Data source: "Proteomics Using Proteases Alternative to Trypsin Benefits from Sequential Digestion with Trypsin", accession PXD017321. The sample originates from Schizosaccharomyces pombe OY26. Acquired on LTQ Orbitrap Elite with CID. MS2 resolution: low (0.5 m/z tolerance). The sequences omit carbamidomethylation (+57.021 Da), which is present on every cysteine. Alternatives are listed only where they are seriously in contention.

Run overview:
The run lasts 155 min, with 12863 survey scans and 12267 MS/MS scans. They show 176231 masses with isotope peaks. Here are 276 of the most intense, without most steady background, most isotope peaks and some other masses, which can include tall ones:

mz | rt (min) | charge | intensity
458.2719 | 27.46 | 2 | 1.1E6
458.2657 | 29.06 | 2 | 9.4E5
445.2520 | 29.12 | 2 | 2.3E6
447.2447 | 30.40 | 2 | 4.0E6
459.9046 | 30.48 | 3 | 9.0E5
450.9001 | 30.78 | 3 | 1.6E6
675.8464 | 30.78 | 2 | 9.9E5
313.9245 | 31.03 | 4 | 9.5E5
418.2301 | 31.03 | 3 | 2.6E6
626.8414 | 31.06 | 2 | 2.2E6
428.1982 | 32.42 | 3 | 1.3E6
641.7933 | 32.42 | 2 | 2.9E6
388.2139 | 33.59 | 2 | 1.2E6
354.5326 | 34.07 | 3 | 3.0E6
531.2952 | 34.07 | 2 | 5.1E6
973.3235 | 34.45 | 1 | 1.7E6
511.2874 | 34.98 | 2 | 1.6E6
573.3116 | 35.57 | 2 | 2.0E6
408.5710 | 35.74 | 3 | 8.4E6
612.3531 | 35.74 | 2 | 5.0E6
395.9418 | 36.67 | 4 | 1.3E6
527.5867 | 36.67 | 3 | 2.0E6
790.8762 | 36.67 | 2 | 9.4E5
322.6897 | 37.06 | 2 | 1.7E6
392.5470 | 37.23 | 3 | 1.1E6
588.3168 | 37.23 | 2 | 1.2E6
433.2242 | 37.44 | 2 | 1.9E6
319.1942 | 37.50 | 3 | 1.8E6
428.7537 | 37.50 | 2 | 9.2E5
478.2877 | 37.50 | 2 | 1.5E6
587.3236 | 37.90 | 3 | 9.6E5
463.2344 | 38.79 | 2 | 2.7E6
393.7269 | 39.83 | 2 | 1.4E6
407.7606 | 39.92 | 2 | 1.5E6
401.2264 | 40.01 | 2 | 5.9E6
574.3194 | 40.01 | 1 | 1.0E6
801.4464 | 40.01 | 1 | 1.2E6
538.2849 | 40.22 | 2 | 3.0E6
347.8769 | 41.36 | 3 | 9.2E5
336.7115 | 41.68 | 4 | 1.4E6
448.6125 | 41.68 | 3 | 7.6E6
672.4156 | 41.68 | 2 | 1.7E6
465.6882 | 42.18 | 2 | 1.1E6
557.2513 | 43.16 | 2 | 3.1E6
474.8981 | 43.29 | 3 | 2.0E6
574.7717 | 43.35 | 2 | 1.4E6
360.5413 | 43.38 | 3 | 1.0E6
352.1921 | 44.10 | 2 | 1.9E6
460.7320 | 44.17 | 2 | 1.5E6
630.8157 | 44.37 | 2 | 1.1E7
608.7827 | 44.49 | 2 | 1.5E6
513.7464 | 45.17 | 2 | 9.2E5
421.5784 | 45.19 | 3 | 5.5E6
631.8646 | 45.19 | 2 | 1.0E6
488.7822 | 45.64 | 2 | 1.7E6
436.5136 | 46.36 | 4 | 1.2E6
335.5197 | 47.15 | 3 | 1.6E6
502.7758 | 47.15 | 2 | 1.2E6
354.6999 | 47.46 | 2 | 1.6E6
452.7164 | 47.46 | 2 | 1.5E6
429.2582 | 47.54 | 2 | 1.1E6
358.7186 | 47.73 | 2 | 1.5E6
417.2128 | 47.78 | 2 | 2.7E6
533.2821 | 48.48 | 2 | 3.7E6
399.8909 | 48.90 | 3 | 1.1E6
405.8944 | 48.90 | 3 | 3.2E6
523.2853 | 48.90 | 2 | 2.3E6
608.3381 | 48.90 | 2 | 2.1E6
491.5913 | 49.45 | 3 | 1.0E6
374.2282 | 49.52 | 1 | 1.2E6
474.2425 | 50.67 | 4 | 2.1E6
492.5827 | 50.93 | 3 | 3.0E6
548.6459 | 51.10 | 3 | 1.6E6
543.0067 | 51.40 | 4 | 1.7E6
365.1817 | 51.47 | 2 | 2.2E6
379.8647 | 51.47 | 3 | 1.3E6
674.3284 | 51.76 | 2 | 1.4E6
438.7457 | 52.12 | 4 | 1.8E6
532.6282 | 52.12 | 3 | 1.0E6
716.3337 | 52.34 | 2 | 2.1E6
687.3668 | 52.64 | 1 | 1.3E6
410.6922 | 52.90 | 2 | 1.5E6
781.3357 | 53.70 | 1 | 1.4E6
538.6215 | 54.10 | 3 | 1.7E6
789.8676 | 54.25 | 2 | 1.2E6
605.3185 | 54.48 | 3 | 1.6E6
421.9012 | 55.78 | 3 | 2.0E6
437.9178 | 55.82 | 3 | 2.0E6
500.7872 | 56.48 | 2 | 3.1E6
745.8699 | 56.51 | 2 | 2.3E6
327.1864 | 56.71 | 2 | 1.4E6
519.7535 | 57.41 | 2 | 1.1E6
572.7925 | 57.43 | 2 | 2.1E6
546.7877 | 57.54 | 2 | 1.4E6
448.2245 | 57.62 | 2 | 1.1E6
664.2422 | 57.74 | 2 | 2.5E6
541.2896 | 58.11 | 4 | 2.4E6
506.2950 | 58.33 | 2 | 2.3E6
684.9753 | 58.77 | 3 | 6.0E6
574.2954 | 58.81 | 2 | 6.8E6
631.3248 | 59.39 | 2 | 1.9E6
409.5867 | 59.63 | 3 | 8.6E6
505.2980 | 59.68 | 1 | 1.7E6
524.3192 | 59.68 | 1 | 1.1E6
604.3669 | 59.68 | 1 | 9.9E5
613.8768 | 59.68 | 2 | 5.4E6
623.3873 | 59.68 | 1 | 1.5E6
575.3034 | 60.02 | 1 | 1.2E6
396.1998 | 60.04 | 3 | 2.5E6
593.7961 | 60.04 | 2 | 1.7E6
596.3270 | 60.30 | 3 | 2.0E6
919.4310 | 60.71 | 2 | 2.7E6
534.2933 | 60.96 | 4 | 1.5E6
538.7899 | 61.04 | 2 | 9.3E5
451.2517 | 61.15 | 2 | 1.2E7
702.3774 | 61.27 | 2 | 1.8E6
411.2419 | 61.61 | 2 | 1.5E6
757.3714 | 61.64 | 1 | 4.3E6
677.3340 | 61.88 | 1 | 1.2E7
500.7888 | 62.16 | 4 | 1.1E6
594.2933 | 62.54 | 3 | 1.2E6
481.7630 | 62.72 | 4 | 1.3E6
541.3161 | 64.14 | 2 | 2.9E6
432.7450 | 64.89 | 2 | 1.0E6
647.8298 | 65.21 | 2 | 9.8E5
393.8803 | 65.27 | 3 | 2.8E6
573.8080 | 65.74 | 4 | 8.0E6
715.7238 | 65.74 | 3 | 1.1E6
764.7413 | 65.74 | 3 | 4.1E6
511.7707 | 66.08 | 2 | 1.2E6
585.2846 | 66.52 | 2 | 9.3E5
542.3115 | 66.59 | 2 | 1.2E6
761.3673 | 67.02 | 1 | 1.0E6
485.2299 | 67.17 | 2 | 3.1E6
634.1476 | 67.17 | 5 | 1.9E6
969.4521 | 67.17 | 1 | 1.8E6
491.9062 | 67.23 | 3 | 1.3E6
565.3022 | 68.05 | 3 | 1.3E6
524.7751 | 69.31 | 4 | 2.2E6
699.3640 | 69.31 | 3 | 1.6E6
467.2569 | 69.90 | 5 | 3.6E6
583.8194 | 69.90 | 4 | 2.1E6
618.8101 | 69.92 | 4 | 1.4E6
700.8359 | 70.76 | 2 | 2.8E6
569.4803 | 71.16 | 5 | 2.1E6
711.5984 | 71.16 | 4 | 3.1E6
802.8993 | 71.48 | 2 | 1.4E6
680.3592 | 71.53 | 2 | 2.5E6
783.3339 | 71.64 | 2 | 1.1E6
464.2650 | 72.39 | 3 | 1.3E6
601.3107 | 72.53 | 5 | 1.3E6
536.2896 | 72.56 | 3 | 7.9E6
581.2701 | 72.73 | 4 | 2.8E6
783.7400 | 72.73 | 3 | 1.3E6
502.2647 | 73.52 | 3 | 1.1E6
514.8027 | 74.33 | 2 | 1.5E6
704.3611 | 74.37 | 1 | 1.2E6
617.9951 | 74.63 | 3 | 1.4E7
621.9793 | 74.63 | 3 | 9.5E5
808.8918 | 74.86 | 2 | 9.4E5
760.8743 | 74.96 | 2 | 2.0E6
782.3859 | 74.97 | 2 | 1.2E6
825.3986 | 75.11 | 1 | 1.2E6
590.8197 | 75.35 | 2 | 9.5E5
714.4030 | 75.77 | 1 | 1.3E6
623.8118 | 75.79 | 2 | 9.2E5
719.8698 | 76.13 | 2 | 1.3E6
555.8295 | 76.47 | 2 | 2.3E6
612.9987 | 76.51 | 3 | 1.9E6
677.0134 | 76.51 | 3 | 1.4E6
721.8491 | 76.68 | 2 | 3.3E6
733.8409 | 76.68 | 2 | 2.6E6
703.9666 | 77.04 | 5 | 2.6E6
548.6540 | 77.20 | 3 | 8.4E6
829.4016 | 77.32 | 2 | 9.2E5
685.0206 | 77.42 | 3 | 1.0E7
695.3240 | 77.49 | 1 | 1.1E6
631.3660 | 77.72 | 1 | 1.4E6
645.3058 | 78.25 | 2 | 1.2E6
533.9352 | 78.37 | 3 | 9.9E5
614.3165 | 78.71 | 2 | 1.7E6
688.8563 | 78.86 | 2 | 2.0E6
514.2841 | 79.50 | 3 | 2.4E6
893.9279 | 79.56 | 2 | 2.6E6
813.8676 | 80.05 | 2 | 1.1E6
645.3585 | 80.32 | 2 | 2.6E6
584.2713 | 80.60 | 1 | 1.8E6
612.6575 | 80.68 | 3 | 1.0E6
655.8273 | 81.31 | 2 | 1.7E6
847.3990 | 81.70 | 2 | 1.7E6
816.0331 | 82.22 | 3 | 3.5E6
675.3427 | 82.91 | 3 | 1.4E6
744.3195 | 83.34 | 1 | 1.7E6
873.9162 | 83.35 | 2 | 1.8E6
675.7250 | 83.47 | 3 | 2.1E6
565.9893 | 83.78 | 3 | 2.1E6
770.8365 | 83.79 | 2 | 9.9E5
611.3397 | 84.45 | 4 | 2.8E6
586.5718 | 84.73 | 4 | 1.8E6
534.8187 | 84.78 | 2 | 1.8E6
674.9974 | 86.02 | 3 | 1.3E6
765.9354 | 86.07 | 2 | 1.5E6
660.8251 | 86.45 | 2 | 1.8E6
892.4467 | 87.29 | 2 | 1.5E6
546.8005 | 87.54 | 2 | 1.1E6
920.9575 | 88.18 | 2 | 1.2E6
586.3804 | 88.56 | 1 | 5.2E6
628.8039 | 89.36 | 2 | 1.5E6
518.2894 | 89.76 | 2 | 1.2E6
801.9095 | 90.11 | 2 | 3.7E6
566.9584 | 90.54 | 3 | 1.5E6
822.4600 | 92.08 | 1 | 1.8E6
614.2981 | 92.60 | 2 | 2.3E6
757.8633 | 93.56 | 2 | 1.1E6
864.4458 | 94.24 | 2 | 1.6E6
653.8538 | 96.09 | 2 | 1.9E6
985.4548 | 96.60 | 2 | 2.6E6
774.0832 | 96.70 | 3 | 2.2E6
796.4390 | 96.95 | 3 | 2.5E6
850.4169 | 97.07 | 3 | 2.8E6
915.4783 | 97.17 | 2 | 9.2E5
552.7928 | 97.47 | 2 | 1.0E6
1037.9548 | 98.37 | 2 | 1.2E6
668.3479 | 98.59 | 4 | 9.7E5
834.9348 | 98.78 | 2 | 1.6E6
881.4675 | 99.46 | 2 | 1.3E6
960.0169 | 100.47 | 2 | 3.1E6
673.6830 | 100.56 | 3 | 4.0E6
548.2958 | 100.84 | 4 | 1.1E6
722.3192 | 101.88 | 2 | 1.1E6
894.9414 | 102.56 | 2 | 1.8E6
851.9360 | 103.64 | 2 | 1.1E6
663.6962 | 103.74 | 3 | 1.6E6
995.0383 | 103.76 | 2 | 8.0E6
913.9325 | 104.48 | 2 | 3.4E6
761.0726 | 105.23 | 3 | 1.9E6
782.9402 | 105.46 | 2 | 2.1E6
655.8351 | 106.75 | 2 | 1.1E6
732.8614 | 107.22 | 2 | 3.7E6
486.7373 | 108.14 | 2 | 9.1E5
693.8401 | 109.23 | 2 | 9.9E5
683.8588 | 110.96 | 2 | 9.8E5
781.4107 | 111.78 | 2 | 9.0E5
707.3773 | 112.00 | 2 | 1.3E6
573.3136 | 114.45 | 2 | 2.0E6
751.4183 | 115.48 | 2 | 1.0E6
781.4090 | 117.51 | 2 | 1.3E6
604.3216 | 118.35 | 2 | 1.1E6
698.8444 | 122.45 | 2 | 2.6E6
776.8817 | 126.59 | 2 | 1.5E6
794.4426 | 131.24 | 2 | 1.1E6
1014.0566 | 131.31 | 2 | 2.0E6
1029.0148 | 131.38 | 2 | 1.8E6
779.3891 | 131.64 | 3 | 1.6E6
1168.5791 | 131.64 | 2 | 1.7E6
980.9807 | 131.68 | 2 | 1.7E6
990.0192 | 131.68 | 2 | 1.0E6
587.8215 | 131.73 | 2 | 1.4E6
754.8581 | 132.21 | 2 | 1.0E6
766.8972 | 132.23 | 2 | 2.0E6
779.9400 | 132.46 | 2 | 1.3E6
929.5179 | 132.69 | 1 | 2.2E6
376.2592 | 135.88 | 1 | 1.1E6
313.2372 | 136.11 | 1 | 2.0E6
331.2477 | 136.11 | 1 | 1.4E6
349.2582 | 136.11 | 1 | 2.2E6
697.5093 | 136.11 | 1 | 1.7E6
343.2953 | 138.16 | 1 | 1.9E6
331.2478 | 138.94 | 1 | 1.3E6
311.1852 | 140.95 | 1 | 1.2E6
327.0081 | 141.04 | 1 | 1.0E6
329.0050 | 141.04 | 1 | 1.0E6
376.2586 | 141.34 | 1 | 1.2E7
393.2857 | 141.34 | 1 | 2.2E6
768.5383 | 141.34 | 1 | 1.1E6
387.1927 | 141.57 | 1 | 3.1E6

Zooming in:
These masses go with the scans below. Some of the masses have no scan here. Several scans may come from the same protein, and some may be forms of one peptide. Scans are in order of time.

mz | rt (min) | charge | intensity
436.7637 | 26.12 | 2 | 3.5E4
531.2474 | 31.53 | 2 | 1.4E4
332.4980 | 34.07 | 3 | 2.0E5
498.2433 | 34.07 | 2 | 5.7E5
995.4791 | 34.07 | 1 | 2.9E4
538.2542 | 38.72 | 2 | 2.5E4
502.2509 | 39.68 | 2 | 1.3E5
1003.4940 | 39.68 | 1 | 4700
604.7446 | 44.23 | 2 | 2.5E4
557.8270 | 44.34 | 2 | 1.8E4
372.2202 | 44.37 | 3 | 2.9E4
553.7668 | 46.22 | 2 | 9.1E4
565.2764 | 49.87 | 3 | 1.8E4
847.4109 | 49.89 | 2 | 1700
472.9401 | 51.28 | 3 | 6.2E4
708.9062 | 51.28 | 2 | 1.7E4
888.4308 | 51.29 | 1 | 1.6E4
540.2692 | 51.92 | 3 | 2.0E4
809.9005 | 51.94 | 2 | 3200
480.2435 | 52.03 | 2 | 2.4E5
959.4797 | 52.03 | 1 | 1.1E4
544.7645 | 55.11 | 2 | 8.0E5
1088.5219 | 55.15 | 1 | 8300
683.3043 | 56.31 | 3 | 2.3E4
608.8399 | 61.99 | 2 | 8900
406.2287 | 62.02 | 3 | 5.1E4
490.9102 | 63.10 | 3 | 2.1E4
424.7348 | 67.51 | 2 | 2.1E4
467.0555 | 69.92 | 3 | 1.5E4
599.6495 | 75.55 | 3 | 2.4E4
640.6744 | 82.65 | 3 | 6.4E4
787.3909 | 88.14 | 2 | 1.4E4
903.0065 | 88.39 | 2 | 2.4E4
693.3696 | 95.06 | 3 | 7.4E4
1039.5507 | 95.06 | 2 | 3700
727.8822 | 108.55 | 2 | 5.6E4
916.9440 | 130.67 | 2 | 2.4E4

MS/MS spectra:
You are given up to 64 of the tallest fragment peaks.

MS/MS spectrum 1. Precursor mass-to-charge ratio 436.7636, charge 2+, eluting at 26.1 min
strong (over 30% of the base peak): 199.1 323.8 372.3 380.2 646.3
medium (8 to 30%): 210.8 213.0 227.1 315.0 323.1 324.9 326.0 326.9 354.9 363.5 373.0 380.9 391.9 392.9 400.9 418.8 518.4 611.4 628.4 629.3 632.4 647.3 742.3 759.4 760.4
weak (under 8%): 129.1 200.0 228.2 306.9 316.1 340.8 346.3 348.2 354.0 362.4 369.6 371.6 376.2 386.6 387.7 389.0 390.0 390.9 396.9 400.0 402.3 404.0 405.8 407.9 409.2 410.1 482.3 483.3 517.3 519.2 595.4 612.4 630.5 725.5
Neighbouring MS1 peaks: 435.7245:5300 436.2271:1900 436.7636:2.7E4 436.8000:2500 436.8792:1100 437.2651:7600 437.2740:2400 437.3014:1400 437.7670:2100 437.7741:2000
Peak identities:
390.0,y3 +QNE
646.3,y5 +KK
323.8,y5++
759.4,y6 +L
380.2,y6++
227.1,b2 +IL
483.3,b4 +KK
611.4,b5 +Q
725.5,b6 +N
629.3,y5-NH3
742.3,y6-NH3
199.1,a2
630.5,y5-NH3 isotope
647.3,y5 isotope
760.4,y6 isotope
ID: ILKKQNE
Match probability: 0.45
Other contenders: IIKKEGAN (confidence 0.35); ILQKENK (confidence 0.15)
From: Putative nucleosome assembly protein C36B7.08c (SPBC36B7.08c, Q9HGN2), if the peptide is right

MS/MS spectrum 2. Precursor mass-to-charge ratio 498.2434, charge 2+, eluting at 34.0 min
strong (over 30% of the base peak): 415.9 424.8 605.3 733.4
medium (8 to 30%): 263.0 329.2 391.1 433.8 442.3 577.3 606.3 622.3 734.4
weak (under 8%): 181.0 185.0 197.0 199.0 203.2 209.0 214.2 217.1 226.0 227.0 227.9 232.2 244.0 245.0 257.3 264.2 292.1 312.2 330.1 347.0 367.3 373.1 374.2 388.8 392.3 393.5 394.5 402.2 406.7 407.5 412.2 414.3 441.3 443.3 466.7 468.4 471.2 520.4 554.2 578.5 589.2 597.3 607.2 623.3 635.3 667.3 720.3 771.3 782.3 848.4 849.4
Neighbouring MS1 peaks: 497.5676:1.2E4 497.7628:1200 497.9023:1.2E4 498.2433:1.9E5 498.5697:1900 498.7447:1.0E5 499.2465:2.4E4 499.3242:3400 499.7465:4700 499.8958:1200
Peak identities:
263.0,y2 +DE
391.1,y3 +K
554.2,y4 +Y
667.3,y5 +I
782.3,y6 +D
214.2,b2 +GR
329.2,b3 +D
442.3,b4 +I
605.3,b5 +Y
733.4,b6 +K
848.4,b7 +D
424.8,b7++
245.0,y2-H2O
197.0,b2-NH3
415.9,b7-H2O++
414.3,a4
577.3,a5
392.3,y3 isotope
443.3,b4 isotope
606.3,b5 isotope
734.4,b6 isotope
ID: GRDIYKDE
Match probability: 0.99
Other contenders: nothing close
From: Large ribosomal subunit protein uL6A (rpl901, Q10232) (or a close relative)

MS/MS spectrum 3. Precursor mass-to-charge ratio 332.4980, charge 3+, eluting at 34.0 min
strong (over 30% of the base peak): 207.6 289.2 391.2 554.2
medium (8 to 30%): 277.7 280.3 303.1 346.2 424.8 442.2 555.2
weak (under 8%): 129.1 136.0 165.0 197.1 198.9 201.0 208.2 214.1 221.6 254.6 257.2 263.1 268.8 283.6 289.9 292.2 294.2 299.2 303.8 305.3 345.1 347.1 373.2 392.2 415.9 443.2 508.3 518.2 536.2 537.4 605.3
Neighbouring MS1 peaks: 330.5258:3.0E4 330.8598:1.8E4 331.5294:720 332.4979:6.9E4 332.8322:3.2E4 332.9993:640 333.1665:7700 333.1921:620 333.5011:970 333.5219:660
Same neutral mass as scan 2, in a different charge state and at about the same time. Recurring here: scan 2's b2, b4, b7++, y3 and y4.
Peak identities:
391.2,y3 +KDE
554.2,y4 +Y
277.7,y4++
214.1,b2 +GR
442.2,b4 +DI
221.6,b4++
303.1,b5++ +Y
424.8,b7++ +KD
373.2,y3-H2O
536.2,y4-H2O
197.1,b2-NH3
136.0,imm. Y
392.2,y3 isotope
443.2,b4 isotope
537.4,y4-H2O isotope
555.2,y4 isotope
ID: GRDIYKDE
Match probability: 0.99
Other contenders: nothing close
From: Large ribosomal subunit protein uL6A (rpl901, Q10232) (or a close relative)

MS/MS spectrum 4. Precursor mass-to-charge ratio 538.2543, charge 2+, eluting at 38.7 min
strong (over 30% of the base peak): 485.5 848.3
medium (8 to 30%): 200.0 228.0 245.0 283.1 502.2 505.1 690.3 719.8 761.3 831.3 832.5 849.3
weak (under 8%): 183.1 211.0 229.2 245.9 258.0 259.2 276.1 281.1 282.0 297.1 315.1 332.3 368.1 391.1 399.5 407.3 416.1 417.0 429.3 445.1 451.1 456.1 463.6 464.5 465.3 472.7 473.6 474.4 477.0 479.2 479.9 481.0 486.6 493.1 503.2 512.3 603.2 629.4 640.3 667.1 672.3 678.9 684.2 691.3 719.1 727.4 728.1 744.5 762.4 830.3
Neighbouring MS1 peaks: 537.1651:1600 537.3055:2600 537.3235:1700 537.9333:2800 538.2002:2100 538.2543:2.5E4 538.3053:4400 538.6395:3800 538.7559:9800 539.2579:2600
Peak identities:
245.0,y2 +PE
603.2,y5 +RDS
690.3,y6 +S
761.3,y7 +A
848.3,y8 +S
228.0,b2 +NI
315.1,b3 +S
629.4,b6 +ASR
831.3,b8 +DS
672.3,y6-H2O
830.3,y8-H2O
211.0,b2-NH3
297.1,b3-H2O
368.1,b4-H2O
456.1,b5-NH3
727.4,b7-NH3
200.0,a2
691.3,y6 isotope
762.4,y7 isotope
832.5,b8 isotope
849.3,y8 isotope
ID: NISASRDSPE
Match probability: 0.99
Other contenders: nothing close
From: J-type co-chaperone jac1, mitochondrial (jac1, Q9UTL6)

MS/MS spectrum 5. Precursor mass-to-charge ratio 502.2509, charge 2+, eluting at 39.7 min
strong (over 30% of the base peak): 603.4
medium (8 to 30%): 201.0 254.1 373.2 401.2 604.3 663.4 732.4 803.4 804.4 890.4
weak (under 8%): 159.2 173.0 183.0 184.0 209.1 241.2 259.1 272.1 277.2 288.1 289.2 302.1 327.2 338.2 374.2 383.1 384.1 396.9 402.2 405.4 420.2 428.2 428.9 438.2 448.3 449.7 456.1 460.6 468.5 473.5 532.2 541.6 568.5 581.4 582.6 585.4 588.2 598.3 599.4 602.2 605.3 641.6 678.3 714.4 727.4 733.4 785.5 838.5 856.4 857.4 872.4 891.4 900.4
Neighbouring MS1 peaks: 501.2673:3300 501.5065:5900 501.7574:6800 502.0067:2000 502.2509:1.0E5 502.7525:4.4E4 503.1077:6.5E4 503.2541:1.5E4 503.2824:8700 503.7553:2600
Peak identities:
603.4,y5
302.1,y5++
732.4,y6 +E
803.4,y7 +A
890.4,y8 +S
201.0,b2 +IS
272.1,b3 +A
401.2,b4 +E
727.4,b7 +PTK
856.4,b8 +E
259.1,y2-H2O
585.4,y5-H2O
714.4,y6-H2O
872.4,y8-H2O
183.0,b2-H2O
254.1,b3-H2O
383.1,b4-H2O
838.5,b8-H2O
373.2,a4
384.1,b4-H2O isotope
604.3,y5 isotope
733.4,y6 isotope
804.4,y7 isotope
857.4,b8 isotope
891.4,y8 isotope
ID: ISAEPTKEE
Match probability: 0.99
Other contenders: nothing close
From: Ribonucleoside-diphosphate reductase large chain (cdc22, P36602)

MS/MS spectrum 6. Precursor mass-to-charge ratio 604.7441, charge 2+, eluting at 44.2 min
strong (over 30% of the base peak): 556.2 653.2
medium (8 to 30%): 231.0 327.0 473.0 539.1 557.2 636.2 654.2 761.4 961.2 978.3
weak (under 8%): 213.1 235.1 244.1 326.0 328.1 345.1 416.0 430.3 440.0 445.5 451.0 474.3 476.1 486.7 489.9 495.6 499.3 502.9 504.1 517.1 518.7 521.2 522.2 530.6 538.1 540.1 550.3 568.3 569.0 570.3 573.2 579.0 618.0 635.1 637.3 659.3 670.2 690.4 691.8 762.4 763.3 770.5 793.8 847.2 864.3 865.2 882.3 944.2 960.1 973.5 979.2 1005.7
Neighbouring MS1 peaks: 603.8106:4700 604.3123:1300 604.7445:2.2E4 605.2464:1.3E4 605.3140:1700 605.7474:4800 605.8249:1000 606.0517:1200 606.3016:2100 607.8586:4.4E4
Peak identities: none
ID: unassigned

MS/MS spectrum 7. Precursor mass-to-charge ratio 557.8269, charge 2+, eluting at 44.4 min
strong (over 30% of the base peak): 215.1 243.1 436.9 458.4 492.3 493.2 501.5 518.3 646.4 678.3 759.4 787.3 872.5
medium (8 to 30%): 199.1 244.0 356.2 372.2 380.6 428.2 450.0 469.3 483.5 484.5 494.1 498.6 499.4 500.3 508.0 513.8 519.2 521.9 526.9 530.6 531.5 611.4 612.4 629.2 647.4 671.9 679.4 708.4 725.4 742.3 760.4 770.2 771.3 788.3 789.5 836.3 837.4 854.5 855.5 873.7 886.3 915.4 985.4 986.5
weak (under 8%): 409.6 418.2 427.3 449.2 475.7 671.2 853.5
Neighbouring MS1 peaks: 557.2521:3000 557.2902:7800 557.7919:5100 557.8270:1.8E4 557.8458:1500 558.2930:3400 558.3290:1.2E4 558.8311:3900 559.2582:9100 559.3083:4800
Peak identities:
518.3,y4
646.4,y5 +K
759.4,y6 +L
872.5,y7 +I
436.9,y7++
501.5,y8++ +E
243.1,b2 +IE
356.2,b3 +I
469.3,b4 +L
725.4,b6 +KK
853.5,b7 +Q
427.3,b7++
372.2,y3-H2O
500.3,y4-H2O
854.5,y7-H2O
855.5,y7-NH3
708.4,b6-NH3
215.1,a2
519.2,y4 isotope
647.4,y5 isotope
760.4,y6 isotope
873.7,y7 isotope
ID: IEILKKQNE
Match probability: 0.99
Other contenders: nothing close
From: Putative nucleosome assembly protein C36B7.08c (SPBC36B7.08c, Q9HGN2)

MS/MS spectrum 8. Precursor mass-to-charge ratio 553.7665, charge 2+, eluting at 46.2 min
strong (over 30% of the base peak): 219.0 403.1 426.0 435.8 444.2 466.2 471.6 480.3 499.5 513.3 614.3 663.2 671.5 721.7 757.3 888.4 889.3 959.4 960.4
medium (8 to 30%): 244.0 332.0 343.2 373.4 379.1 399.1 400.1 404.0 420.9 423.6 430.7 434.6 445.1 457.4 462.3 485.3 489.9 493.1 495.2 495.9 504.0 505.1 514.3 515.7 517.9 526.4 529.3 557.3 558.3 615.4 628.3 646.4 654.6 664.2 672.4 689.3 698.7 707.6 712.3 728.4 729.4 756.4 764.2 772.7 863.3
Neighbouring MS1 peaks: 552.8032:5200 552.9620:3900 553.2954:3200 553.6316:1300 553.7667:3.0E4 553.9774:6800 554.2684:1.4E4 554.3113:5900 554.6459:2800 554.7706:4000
Peak identities:
219.0,y2 +AE
379.1,y3 +C
493.1,y5 +GG
663.2,y7 +LG
764.2,y8 +T
863.3,y9 +V
244.0,b2 +SR
343.2,b3 +V
444.2,b4 +T
557.3,b5 +L
614.3,b6 +G
671.5,b7 +G
728.4,b8 +G
888.4,b9 +C
959.4,b10 +A
480.3,b10++
529.3,a5
445.1,b4 isotope
558.3,b5 isotope
615.4,b6 isotope
664.2,y7 isotope
672.4,b7 isotope
729.4,b8 isotope
889.3,b9 isotope
960.4,b10 isotope
ID: SRVTLGGGCAE
Match probability: 0.99
Other contenders: nothing close
From: Probable T-complex protein 1 subunit beta (cct2, Q10147)

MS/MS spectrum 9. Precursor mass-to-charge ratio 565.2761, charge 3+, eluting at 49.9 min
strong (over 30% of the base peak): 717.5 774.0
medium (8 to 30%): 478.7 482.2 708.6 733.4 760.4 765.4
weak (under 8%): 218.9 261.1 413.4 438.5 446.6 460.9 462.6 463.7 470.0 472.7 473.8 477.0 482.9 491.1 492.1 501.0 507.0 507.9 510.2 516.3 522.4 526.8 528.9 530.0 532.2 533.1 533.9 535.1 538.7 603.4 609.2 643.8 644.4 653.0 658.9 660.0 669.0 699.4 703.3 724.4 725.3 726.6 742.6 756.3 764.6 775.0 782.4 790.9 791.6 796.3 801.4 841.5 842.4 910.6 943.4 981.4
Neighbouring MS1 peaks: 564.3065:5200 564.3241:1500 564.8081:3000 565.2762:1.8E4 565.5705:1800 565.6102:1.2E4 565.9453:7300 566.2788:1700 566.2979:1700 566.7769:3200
Peak identities:
261.1,y2 +IE
841.5,y7
733.4,y13++
790.9,y14++ +D
699.4,b6
756.3,b7 +G
653.0,b12++
717.5,b13++ +E
478.7,b13+++
774.0,b14++ +I
708.6,b13-H2O++
ID: LDGRQEGPVQHSEIE
Match probability: 0.99
Other contenders: nothing close
From: Probable ubiquitin carboxyl-terminal hydrolase 1 (uch1, Q10171)

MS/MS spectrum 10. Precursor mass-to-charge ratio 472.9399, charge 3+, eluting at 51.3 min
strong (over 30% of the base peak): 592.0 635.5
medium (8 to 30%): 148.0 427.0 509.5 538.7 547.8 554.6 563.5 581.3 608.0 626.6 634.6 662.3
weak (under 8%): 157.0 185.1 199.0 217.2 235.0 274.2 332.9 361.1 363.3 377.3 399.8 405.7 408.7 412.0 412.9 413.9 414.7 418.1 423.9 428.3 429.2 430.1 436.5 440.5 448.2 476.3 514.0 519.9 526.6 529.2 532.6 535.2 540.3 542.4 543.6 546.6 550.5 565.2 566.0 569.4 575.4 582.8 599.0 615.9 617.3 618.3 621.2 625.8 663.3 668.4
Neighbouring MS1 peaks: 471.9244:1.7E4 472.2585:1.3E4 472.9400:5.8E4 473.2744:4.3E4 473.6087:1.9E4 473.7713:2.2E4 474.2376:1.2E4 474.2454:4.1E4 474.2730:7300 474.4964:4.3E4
Peak identities:
148.0,y1 +E
235.0,y2 +S
565.2,y6
185.1,b2 +AL
427.0,b8++
563.5,b11++ +VSS
592.0,b12++ +G
635.5,b13++ +S
608.0,y12-H2O++
626.6,b13-H2O++
554.6,b5 or b11-H2O++
ID: ALKLKQAVVSSGSE
Match probability: 0.99
Other contenders: nothing close
From: Probable T-complex protein 1 subunit beta (cct2, Q10147)

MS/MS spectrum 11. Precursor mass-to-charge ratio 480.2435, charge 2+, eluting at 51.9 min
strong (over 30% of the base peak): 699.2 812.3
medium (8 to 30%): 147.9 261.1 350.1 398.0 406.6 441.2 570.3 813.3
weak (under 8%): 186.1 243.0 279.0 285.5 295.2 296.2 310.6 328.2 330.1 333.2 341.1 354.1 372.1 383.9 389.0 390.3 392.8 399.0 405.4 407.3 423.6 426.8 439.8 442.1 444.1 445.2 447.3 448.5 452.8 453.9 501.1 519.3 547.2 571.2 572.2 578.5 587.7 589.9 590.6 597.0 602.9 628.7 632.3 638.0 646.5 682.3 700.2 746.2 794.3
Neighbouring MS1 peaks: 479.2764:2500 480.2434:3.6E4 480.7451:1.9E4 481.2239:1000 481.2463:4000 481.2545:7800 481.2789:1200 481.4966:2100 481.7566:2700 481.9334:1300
Peak identities:
147.9,y1 +E
261.1,y2 +L
519.3,y4 +EE
441.2,b4
570.3,b5 +E
699.2,b6 +E
350.1,b6++
812.3,b7 +L
406.6,b7++
243.0,y2-H2O
372.1,y3-H2O
501.1,y4-H2O
794.3,b7-H2O
442.1,b4 isotope
571.2,b5 isotope
700.2,b6 isotope
813.3,b7 isotope
ID: RGNIEELE
Match probability: 0.99
Other contenders: nothing close
From: Large ribosomal subunit protein uL6A (rpl901, Q10232) (or a close relative)

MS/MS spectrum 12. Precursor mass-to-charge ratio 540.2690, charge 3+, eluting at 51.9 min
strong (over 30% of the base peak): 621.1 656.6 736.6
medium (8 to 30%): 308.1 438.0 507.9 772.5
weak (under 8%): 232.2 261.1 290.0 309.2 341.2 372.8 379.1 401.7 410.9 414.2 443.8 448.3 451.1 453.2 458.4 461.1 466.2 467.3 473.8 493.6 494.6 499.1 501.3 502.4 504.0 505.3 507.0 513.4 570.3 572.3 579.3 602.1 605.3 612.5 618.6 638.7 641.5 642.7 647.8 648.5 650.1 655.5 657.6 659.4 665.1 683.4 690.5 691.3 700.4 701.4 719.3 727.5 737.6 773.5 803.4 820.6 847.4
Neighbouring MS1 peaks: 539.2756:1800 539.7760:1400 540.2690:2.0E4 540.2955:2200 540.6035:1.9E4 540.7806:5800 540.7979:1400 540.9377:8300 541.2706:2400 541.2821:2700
Peak identities:
308.1,y2 +CE
379.1,y3 +A
605.3,y5 +PE
719.3,y6 +N
847.4,y7 +K
341.2,b3 +KVL
572.3,b5 +AC
659.4,b6 +S
772.5,b7 +I
507.9,b9++ +KN
621.1,b11++ +PE
656.6,b12++ +A
438.0,b12+++
736.6,b13++ +C
773.5,b7 isotope
ID: KVLACSIKNPEACE
Match probability: 0.99
Other contenders: nothing close
From: Ribonucleoside-diphosphate reductase large chain (cdc22, P36602)

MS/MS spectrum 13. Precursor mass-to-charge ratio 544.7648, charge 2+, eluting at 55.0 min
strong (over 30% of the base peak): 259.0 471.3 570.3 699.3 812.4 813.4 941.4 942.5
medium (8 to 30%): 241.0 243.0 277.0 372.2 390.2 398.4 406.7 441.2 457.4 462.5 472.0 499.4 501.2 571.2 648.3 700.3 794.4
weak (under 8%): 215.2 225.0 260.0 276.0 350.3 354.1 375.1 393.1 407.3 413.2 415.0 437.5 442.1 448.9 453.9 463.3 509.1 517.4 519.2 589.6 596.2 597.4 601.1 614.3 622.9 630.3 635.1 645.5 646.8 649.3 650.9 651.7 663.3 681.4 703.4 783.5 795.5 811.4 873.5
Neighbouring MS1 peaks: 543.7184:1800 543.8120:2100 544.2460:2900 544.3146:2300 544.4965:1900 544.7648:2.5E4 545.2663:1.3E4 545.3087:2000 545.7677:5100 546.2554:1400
Against scan 11, the neutral mass is about 129.04 Da heavier. The peaks in common include that scan's b4, b5, b6, b7 and b7++. Moved by the same mass: that scan's y1 to 277.0 (y2 here), y2 to 390.2 (y3 here), y4 to 648.3 (y5 here).
Peak identities:
277.0,y2 +EE
390.2,y3 +L
519.2,y4 +E
648.3,y5 +E
441.2,b4
570.3,b5 +E
699.3,b6 +E
812.4,b7 +L
406.7,b7++
941.4,b8 +E
471.3,b8++
259.0,y2-H2O
372.2,y3-H2O
501.2,y4-H2O
630.3,y5-H2O
681.4,b6-H2O
794.4,b7-H2O
413.2,a4
442.1,b4 isotope
571.2,b5 isotope
649.3,y5 isotope
700.3,b6 isotope
813.4,b7 isotope
942.5,b8 isotope
ID: RGNIEELEE
Match probability: 0.99
Other contenders: nothing close
From: Large ribosomal subunit protein uL6A (rpl901, Q10232)

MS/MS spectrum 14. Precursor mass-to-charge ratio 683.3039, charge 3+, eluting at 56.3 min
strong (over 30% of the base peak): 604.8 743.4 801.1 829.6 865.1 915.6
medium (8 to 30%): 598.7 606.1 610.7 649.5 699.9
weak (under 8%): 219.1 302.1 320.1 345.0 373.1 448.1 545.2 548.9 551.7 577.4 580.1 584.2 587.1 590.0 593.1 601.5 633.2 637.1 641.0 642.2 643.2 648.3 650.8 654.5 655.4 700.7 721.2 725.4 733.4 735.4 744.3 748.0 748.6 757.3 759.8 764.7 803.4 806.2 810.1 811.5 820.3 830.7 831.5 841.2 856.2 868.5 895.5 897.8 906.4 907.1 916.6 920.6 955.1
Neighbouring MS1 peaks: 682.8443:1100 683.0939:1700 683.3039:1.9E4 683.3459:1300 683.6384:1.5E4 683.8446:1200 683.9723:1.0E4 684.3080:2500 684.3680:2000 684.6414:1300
Peak identities:
606.1,y11++
649.5,y12++ +S
699.9,y13++ +T
743.4,y14++ +S
801.1,y15++ +D
829.6,y16++ +G
865.1,y17++ +A
302.1,b3-H2O
373.1,b4-H2O
545.2,b6-H2O
733.4,b8-H2O
610.7,y18+++ or b18+++
915.6,y18++ or b18++
ID: SMTAGDSTSGGSDISRYRAE
Match probability: 0.99
Other contenders: nothing close
From: Cell wall alpha-1,3-glucan synthase ags1 (ags1, Q9USK8)

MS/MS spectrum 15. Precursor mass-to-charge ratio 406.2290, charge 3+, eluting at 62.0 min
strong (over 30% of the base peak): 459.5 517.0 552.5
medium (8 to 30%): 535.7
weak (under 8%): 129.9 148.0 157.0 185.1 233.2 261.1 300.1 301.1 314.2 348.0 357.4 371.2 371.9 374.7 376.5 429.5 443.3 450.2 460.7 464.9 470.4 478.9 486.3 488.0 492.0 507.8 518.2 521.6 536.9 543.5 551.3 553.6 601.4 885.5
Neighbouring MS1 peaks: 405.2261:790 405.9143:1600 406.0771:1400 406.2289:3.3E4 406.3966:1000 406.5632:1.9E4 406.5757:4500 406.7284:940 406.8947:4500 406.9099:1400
Peak identities:
148.0,y1 +E
459.5,y8++
517.0,y9++ +D
552.5,y10++ +A
185.1,b2 +IA
300.1,b3 +D
478.9,b9++
535.7,b10++ +L
450.2,y8-H2O++
157.0,a2
ID: IADMRAKGILE
Match probability: 0.99
Other contenders: nothing close
From: Probable T-complex protein 1 subunit beta (cct2, Q10147)

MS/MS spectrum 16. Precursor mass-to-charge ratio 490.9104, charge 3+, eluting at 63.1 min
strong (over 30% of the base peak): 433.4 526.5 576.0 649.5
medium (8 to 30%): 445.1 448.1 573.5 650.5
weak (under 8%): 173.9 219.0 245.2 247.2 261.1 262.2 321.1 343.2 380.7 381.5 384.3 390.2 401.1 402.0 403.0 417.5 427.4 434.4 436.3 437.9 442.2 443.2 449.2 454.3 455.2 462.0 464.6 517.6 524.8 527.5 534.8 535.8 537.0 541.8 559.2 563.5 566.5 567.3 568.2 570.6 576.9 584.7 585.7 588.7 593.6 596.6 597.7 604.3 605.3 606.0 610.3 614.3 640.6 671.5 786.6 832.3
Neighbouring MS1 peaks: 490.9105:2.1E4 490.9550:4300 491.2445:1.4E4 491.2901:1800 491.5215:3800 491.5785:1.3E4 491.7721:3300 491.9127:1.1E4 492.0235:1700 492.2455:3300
Peak identities:
604.3,y5
380.7,y6++ +R
445.1,y7++ +K
526.5,y8++ +Y
576.0,y9++ +V
649.5,y10++ +F
433.4,y10+++
173.9,b1 +(ac)-M
321.1,b2 +F
ID: (ac)-MFVYKRDGRQE
Match probability: 0.95
Other contenders: nothing close
From: Ribonucleoside-diphosphate reductase large chain (cdc22, P36602)

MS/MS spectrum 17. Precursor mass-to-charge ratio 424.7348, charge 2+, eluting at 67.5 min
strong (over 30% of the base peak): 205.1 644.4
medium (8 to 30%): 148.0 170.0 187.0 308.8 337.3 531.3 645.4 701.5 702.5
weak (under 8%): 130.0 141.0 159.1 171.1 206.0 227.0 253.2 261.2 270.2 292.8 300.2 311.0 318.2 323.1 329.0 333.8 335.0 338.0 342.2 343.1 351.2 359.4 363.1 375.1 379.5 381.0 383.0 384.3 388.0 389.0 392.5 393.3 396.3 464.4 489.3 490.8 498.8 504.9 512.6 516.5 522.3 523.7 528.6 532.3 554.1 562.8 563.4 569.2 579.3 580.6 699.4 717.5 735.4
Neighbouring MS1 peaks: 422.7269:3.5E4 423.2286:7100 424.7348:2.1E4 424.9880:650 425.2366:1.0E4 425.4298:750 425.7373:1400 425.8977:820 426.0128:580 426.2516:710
Peak identities:
148.0,y1 +E
205.1,y2 +G
318.2,y3 +L
579.3,y5 +NF
270.2,b2 +IR
384.3,b3 +N
531.3,b4 +F
644.4,b5 +L
701.5,b6 +G
130.0,y1-H2O
187.0,y2-H2O
253.2,b2-NH3
532.3,b4 isotope
645.4,b5 isotope
702.5,b6 isotope
ID: IRNFLGE
Match probability: 0.99
Other contenders: nothing close
From: Large ribosomal subunit protein uL6A (rpl901, Q10232) (or a close relative)

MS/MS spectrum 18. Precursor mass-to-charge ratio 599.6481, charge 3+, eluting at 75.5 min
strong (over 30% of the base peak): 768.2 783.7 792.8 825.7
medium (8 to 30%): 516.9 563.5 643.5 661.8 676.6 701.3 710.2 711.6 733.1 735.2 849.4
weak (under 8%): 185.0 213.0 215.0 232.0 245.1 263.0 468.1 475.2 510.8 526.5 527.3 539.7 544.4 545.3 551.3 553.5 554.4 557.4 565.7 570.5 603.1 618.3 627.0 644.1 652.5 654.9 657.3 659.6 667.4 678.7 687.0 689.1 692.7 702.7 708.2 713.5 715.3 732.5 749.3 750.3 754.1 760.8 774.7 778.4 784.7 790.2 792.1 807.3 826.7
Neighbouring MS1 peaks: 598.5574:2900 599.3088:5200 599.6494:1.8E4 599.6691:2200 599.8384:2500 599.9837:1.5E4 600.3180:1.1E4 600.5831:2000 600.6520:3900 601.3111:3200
Peak identities:
263.0,y2 +DE
676.6,y12++
733.1,y13++ +I
783.7,y14++ +T
232.0,b2 +AC
545.3,b5 +TIV
711.6,b13++
768.2,b14++ +L
825.7,b15++ +D
516.9,y14-H2O+++
527.3,b5-H2O
ID: ACTIVLRGATHQLLDE
Match probability: 0.99
Other contenders: nothing close
From: Probable T-complex protein 1 subunit beta (cct2, Q10147)

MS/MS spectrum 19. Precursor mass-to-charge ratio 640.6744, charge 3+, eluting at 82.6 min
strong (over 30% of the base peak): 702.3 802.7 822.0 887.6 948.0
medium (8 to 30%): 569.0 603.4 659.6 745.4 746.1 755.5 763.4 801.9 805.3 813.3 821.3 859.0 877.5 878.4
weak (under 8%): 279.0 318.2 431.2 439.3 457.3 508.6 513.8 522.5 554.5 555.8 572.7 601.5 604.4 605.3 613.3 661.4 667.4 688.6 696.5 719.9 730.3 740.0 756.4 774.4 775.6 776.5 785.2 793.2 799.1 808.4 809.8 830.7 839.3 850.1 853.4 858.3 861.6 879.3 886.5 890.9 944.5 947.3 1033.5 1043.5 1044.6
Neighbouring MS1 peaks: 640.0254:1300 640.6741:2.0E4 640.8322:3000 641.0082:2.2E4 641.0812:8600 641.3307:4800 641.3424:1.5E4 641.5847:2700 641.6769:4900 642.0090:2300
Peak identities:
279.0,y2 +ME
603.4,y5 +PKV
763.4,y6 +C
877.5,y7 +N
1033.5,y9 +GV
688.6,y12++ +KTI
801.9,y14++ +LN
318.2,b3 +GFI
431.2,b4 +L
774.4,b7 +NKT
944.5,b9 +IG
1043.5,b10 +V
522.5,b10++
659.6,b12++ +NC
821.3,b15++ +PKV
745.4,y13++ or y6-H2O
878.4,b16-H2O++ or b16-NH3++
604.4,y5 isotope
1044.6,b10 isotope
ID: GFILNKTIGVNCPKVME
Match probability: 0.99
Other contenders: nothing close
From: Probable T-complex protein 1 subunit beta (cct2, Q10147)

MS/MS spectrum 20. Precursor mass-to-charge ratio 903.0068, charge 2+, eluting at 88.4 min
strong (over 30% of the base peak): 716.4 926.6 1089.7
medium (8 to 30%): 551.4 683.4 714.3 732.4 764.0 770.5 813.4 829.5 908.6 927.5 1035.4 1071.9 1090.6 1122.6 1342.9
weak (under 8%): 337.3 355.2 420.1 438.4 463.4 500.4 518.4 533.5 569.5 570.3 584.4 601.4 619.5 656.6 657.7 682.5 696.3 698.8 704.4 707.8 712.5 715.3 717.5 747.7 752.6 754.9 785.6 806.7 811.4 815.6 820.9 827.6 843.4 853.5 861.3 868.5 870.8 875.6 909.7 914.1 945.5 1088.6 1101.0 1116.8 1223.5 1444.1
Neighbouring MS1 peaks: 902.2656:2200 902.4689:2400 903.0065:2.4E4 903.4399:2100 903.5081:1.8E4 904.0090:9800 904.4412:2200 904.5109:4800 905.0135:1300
Peak identities:
463.4,y4
716.4,y7 +PGV
1035.4,y10 +GVY
1122.6,y11 +S
570.3,b5
683.4,b6 +I
770.5,b7 +S
827.6,b8 +G
926.6,b9 +V
1089.7,b10 +Y
1342.9,b13 +PGV
829.5,b16++ +TTI
601.4,y6-H2O
752.6,b7-H2O
908.6,b9-H2O
764.0,b15-H2O++
717.5,y7 isotope
909.7,b9-H2O isotope
927.5,b9 isotope
1090.6,b10 isotope
ID: ITQKVISGVYPGVTTIE
Match probability: 0.99
Other contenders: nothing close
From: Ribonucleoside-diphosphate reductase large chain (cdc22, P36602)

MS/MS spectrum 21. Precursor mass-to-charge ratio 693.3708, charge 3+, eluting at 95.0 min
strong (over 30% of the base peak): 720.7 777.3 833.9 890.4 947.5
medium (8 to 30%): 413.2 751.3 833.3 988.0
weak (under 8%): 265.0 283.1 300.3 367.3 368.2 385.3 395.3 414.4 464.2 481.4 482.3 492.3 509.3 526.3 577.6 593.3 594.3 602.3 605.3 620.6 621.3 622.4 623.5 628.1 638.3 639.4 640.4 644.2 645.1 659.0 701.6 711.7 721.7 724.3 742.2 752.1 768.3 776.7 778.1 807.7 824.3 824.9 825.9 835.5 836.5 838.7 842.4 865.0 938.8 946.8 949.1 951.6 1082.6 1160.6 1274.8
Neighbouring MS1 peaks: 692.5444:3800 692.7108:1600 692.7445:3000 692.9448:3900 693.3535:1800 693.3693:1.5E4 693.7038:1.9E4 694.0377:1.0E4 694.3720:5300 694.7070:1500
Peak identities:
492.3,y4
1082.6,y9
720.7,y13++
777.3,y14++ +I
833.9,y15++ +L
890.4,y16++ +I
300.3,b3 +NAN
413.2,b4 +I
526.3,b5 +L
602.3,y5-H2O
509.3,b5-NH3
622.4,b6-NH3
414.4,b4 isotope
623.5,b6-NH3 isotope
ID: NANILIANTAMDTDKVKVF
Match probability: 0.99
Other contenders: nothing close
From: Probable T-complex protein 1 subunit beta (cct2, Q10147)

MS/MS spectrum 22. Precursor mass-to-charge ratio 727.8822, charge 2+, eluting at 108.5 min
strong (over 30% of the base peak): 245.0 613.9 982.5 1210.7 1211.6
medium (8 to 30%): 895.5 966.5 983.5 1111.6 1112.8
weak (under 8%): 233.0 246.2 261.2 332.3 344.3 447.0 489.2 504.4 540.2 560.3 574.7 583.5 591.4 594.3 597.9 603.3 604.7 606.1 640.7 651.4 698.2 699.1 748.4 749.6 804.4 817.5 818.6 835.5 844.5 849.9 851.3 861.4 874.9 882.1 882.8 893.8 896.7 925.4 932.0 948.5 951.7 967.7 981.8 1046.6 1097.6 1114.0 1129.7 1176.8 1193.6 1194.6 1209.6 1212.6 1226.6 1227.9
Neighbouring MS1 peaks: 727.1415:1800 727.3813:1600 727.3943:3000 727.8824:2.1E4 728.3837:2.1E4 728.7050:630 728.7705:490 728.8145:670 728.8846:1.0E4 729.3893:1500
Peak identities:
245.0,y2 +PE
344.3,y3 +V
748.4,y6 +KLY
895.5,y7 +F
966.5,y8 +A
1129.7,y9 +Y
1226.6,y10 +P
613.9,y10++
560.3,b5
835.5,b7 +FK
1111.6,b9 +LY
1210.7,b10 +V
1209.6,y10-NH3
817.5,b7-H2O
1193.6,b10-NH3
896.7,y7 isotope
967.7,y8 isotope
1211.6,b10 isotope
ID: LDPYAFKLYVPE
Match probability: 0.99
Other contenders: nothing close
From: Cell wall alpha-1,3-glucan synthase ags1 (ags1, Q9USK8)

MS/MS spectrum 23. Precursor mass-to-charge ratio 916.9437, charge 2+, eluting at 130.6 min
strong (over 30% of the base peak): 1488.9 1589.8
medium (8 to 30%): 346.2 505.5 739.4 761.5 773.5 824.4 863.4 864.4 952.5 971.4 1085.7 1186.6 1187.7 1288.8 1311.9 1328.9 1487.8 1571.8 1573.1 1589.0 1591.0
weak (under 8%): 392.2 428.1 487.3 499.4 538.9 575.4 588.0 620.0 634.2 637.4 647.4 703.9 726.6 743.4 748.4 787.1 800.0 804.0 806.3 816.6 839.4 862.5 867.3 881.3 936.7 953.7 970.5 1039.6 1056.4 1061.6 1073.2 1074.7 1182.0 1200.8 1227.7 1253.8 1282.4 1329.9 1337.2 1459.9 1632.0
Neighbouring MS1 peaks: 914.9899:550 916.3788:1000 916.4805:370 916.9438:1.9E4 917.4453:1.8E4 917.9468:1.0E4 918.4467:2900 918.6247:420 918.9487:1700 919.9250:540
Peak identities:
346.2,y3 +TPE
647.4,y6 +TSL
1085.7,y10
1328.9,y12 +EN
392.2,b3 +EDF
505.5,b4 +I
634.2,b5 +E
748.4,b6 +N
863.4,b7 +D
1186.6,b10 +PII
1487.8,b13 +TSL
952.5,y9-H2O
1311.9,y12-NH3
487.3,b4-H2O
1056.4,b9-NH3
1459.9,a13
1571.8,b14-NH3 or y14-NH3
1589.0,y14 or b14
953.7,y9-H2O isotope
1329.9,y12 isotope
ID: EDFIENDPIITSLTPE
Match probability: 0.95
Other contenders: nothing close
From: Cell wall alpha-1,3-glucan synthase ags1 (ags1, Q9USK8)

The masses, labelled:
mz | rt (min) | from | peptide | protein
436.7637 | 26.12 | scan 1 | ILKKQNE (only a guess) | SPBC36B7.08c, if the peptide is right
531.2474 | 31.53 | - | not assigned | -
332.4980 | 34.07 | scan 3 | GRDIYKDE | rpl901 (or a close relative)
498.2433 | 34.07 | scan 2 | GRDIYKDE | rpl901 (or a close relative)
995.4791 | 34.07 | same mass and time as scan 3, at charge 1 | GRDIYKDE | rpl901 (or a close relative)
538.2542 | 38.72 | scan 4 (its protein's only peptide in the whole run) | NISASRDSPE | jac1 (rests on one peptide)
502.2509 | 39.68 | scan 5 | ISAEPTKEE | cdc22
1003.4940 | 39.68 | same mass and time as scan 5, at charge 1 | ISAEPTKEE | cdc22
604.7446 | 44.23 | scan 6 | not assigned | -
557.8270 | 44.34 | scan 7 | IEILKKQNE | SPBC36B7.08c
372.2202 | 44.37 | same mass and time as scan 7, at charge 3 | IEILKKQNE | SPBC36B7.08c
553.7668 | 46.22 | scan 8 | SRVTLGGGCAE | cct2
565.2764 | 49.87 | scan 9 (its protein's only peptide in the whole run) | LDGRQEGPVQHSEIE | uch1 (rests on one peptide)
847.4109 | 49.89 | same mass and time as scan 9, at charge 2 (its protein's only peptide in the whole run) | LDGRQEGPVQHSEIE | uch1 (rests on one peptide)
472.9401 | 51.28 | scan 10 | ALKLKQAVVSSGSE | cct2
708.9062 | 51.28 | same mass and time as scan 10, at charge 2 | ALKLKQAVVSSGSE | cct2
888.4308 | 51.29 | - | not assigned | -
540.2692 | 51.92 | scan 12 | KVLACSIKNPEACE | cdc22
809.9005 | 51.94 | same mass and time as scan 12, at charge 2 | KVLACSIKNPEACE | cdc22
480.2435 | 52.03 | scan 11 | RGNIEELE | rpl901 (or a close relative)
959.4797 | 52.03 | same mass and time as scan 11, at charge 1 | RGNIEELE | rpl901 (or a close relative)
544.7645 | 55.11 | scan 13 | RGNIEELEE | rpl901
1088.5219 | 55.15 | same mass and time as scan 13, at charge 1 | RGNIEELEE | rpl901
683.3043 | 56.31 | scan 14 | SMTAGDSTSGGSDISRYRAE | ags1
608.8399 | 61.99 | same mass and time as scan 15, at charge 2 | IADMRAKGILE | cct2
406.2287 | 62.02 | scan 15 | IADMRAKGILE | cct2
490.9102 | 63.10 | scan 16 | (ac)-MFVYKRDGRQE | cdc22
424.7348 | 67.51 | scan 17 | IRNFLGE | rpl901 (or a close relative)
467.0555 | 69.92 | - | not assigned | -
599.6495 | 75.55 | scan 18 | ACTIVLRGATHQLLDE | cct2
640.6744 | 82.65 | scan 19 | GFILNKTIGVNCPKVME | cct2
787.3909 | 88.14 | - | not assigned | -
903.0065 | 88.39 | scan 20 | ITQKVISGVYPGVTTIE | cdc22
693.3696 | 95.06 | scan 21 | NANILIANTAMDTDKVKVF | cct2
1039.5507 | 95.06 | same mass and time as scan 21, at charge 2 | NANILIANTAMDTDKVKVF | cct2
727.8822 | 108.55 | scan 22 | LDPYAFKLYVPE | ags1
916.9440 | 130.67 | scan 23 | EDFIENDPIITSLTPE | ags1

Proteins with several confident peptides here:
- Scans 2, 3, 11, 13 and 17: 4 peptides of Large ribosomal subunit protein uL6A (rpl901, Q10232). These scans cover residues 2-9, 112-118 and 182-190 of its 190 residues. 3 of the peptides could also come from a close relative.
- Scans 5, 12, 16 and 20: 4 peptides of Ribonucleoside-diphosphate reductase large chain (cdc22, P36602). These scans cover residues 1-11, 39-55, 779-787 and 794-807 of its 811 residues.
- Scans 8, 10, 15, 18, 19 and 21: 6 peptides of Probable T-complex protein 1 subunit beta (cct2, Q10147). These scans cover residues 213-248, 366-381, 400-410 and 481-505 of its 527 residues.
- Scans 14, 22 and 23: 3 peptides of Cell wall alpha-1,3-glucan synthase ags1 (ags1, Q9USK8). These scans cover residues 703-730 and 1713-1732 of its 2410 residues.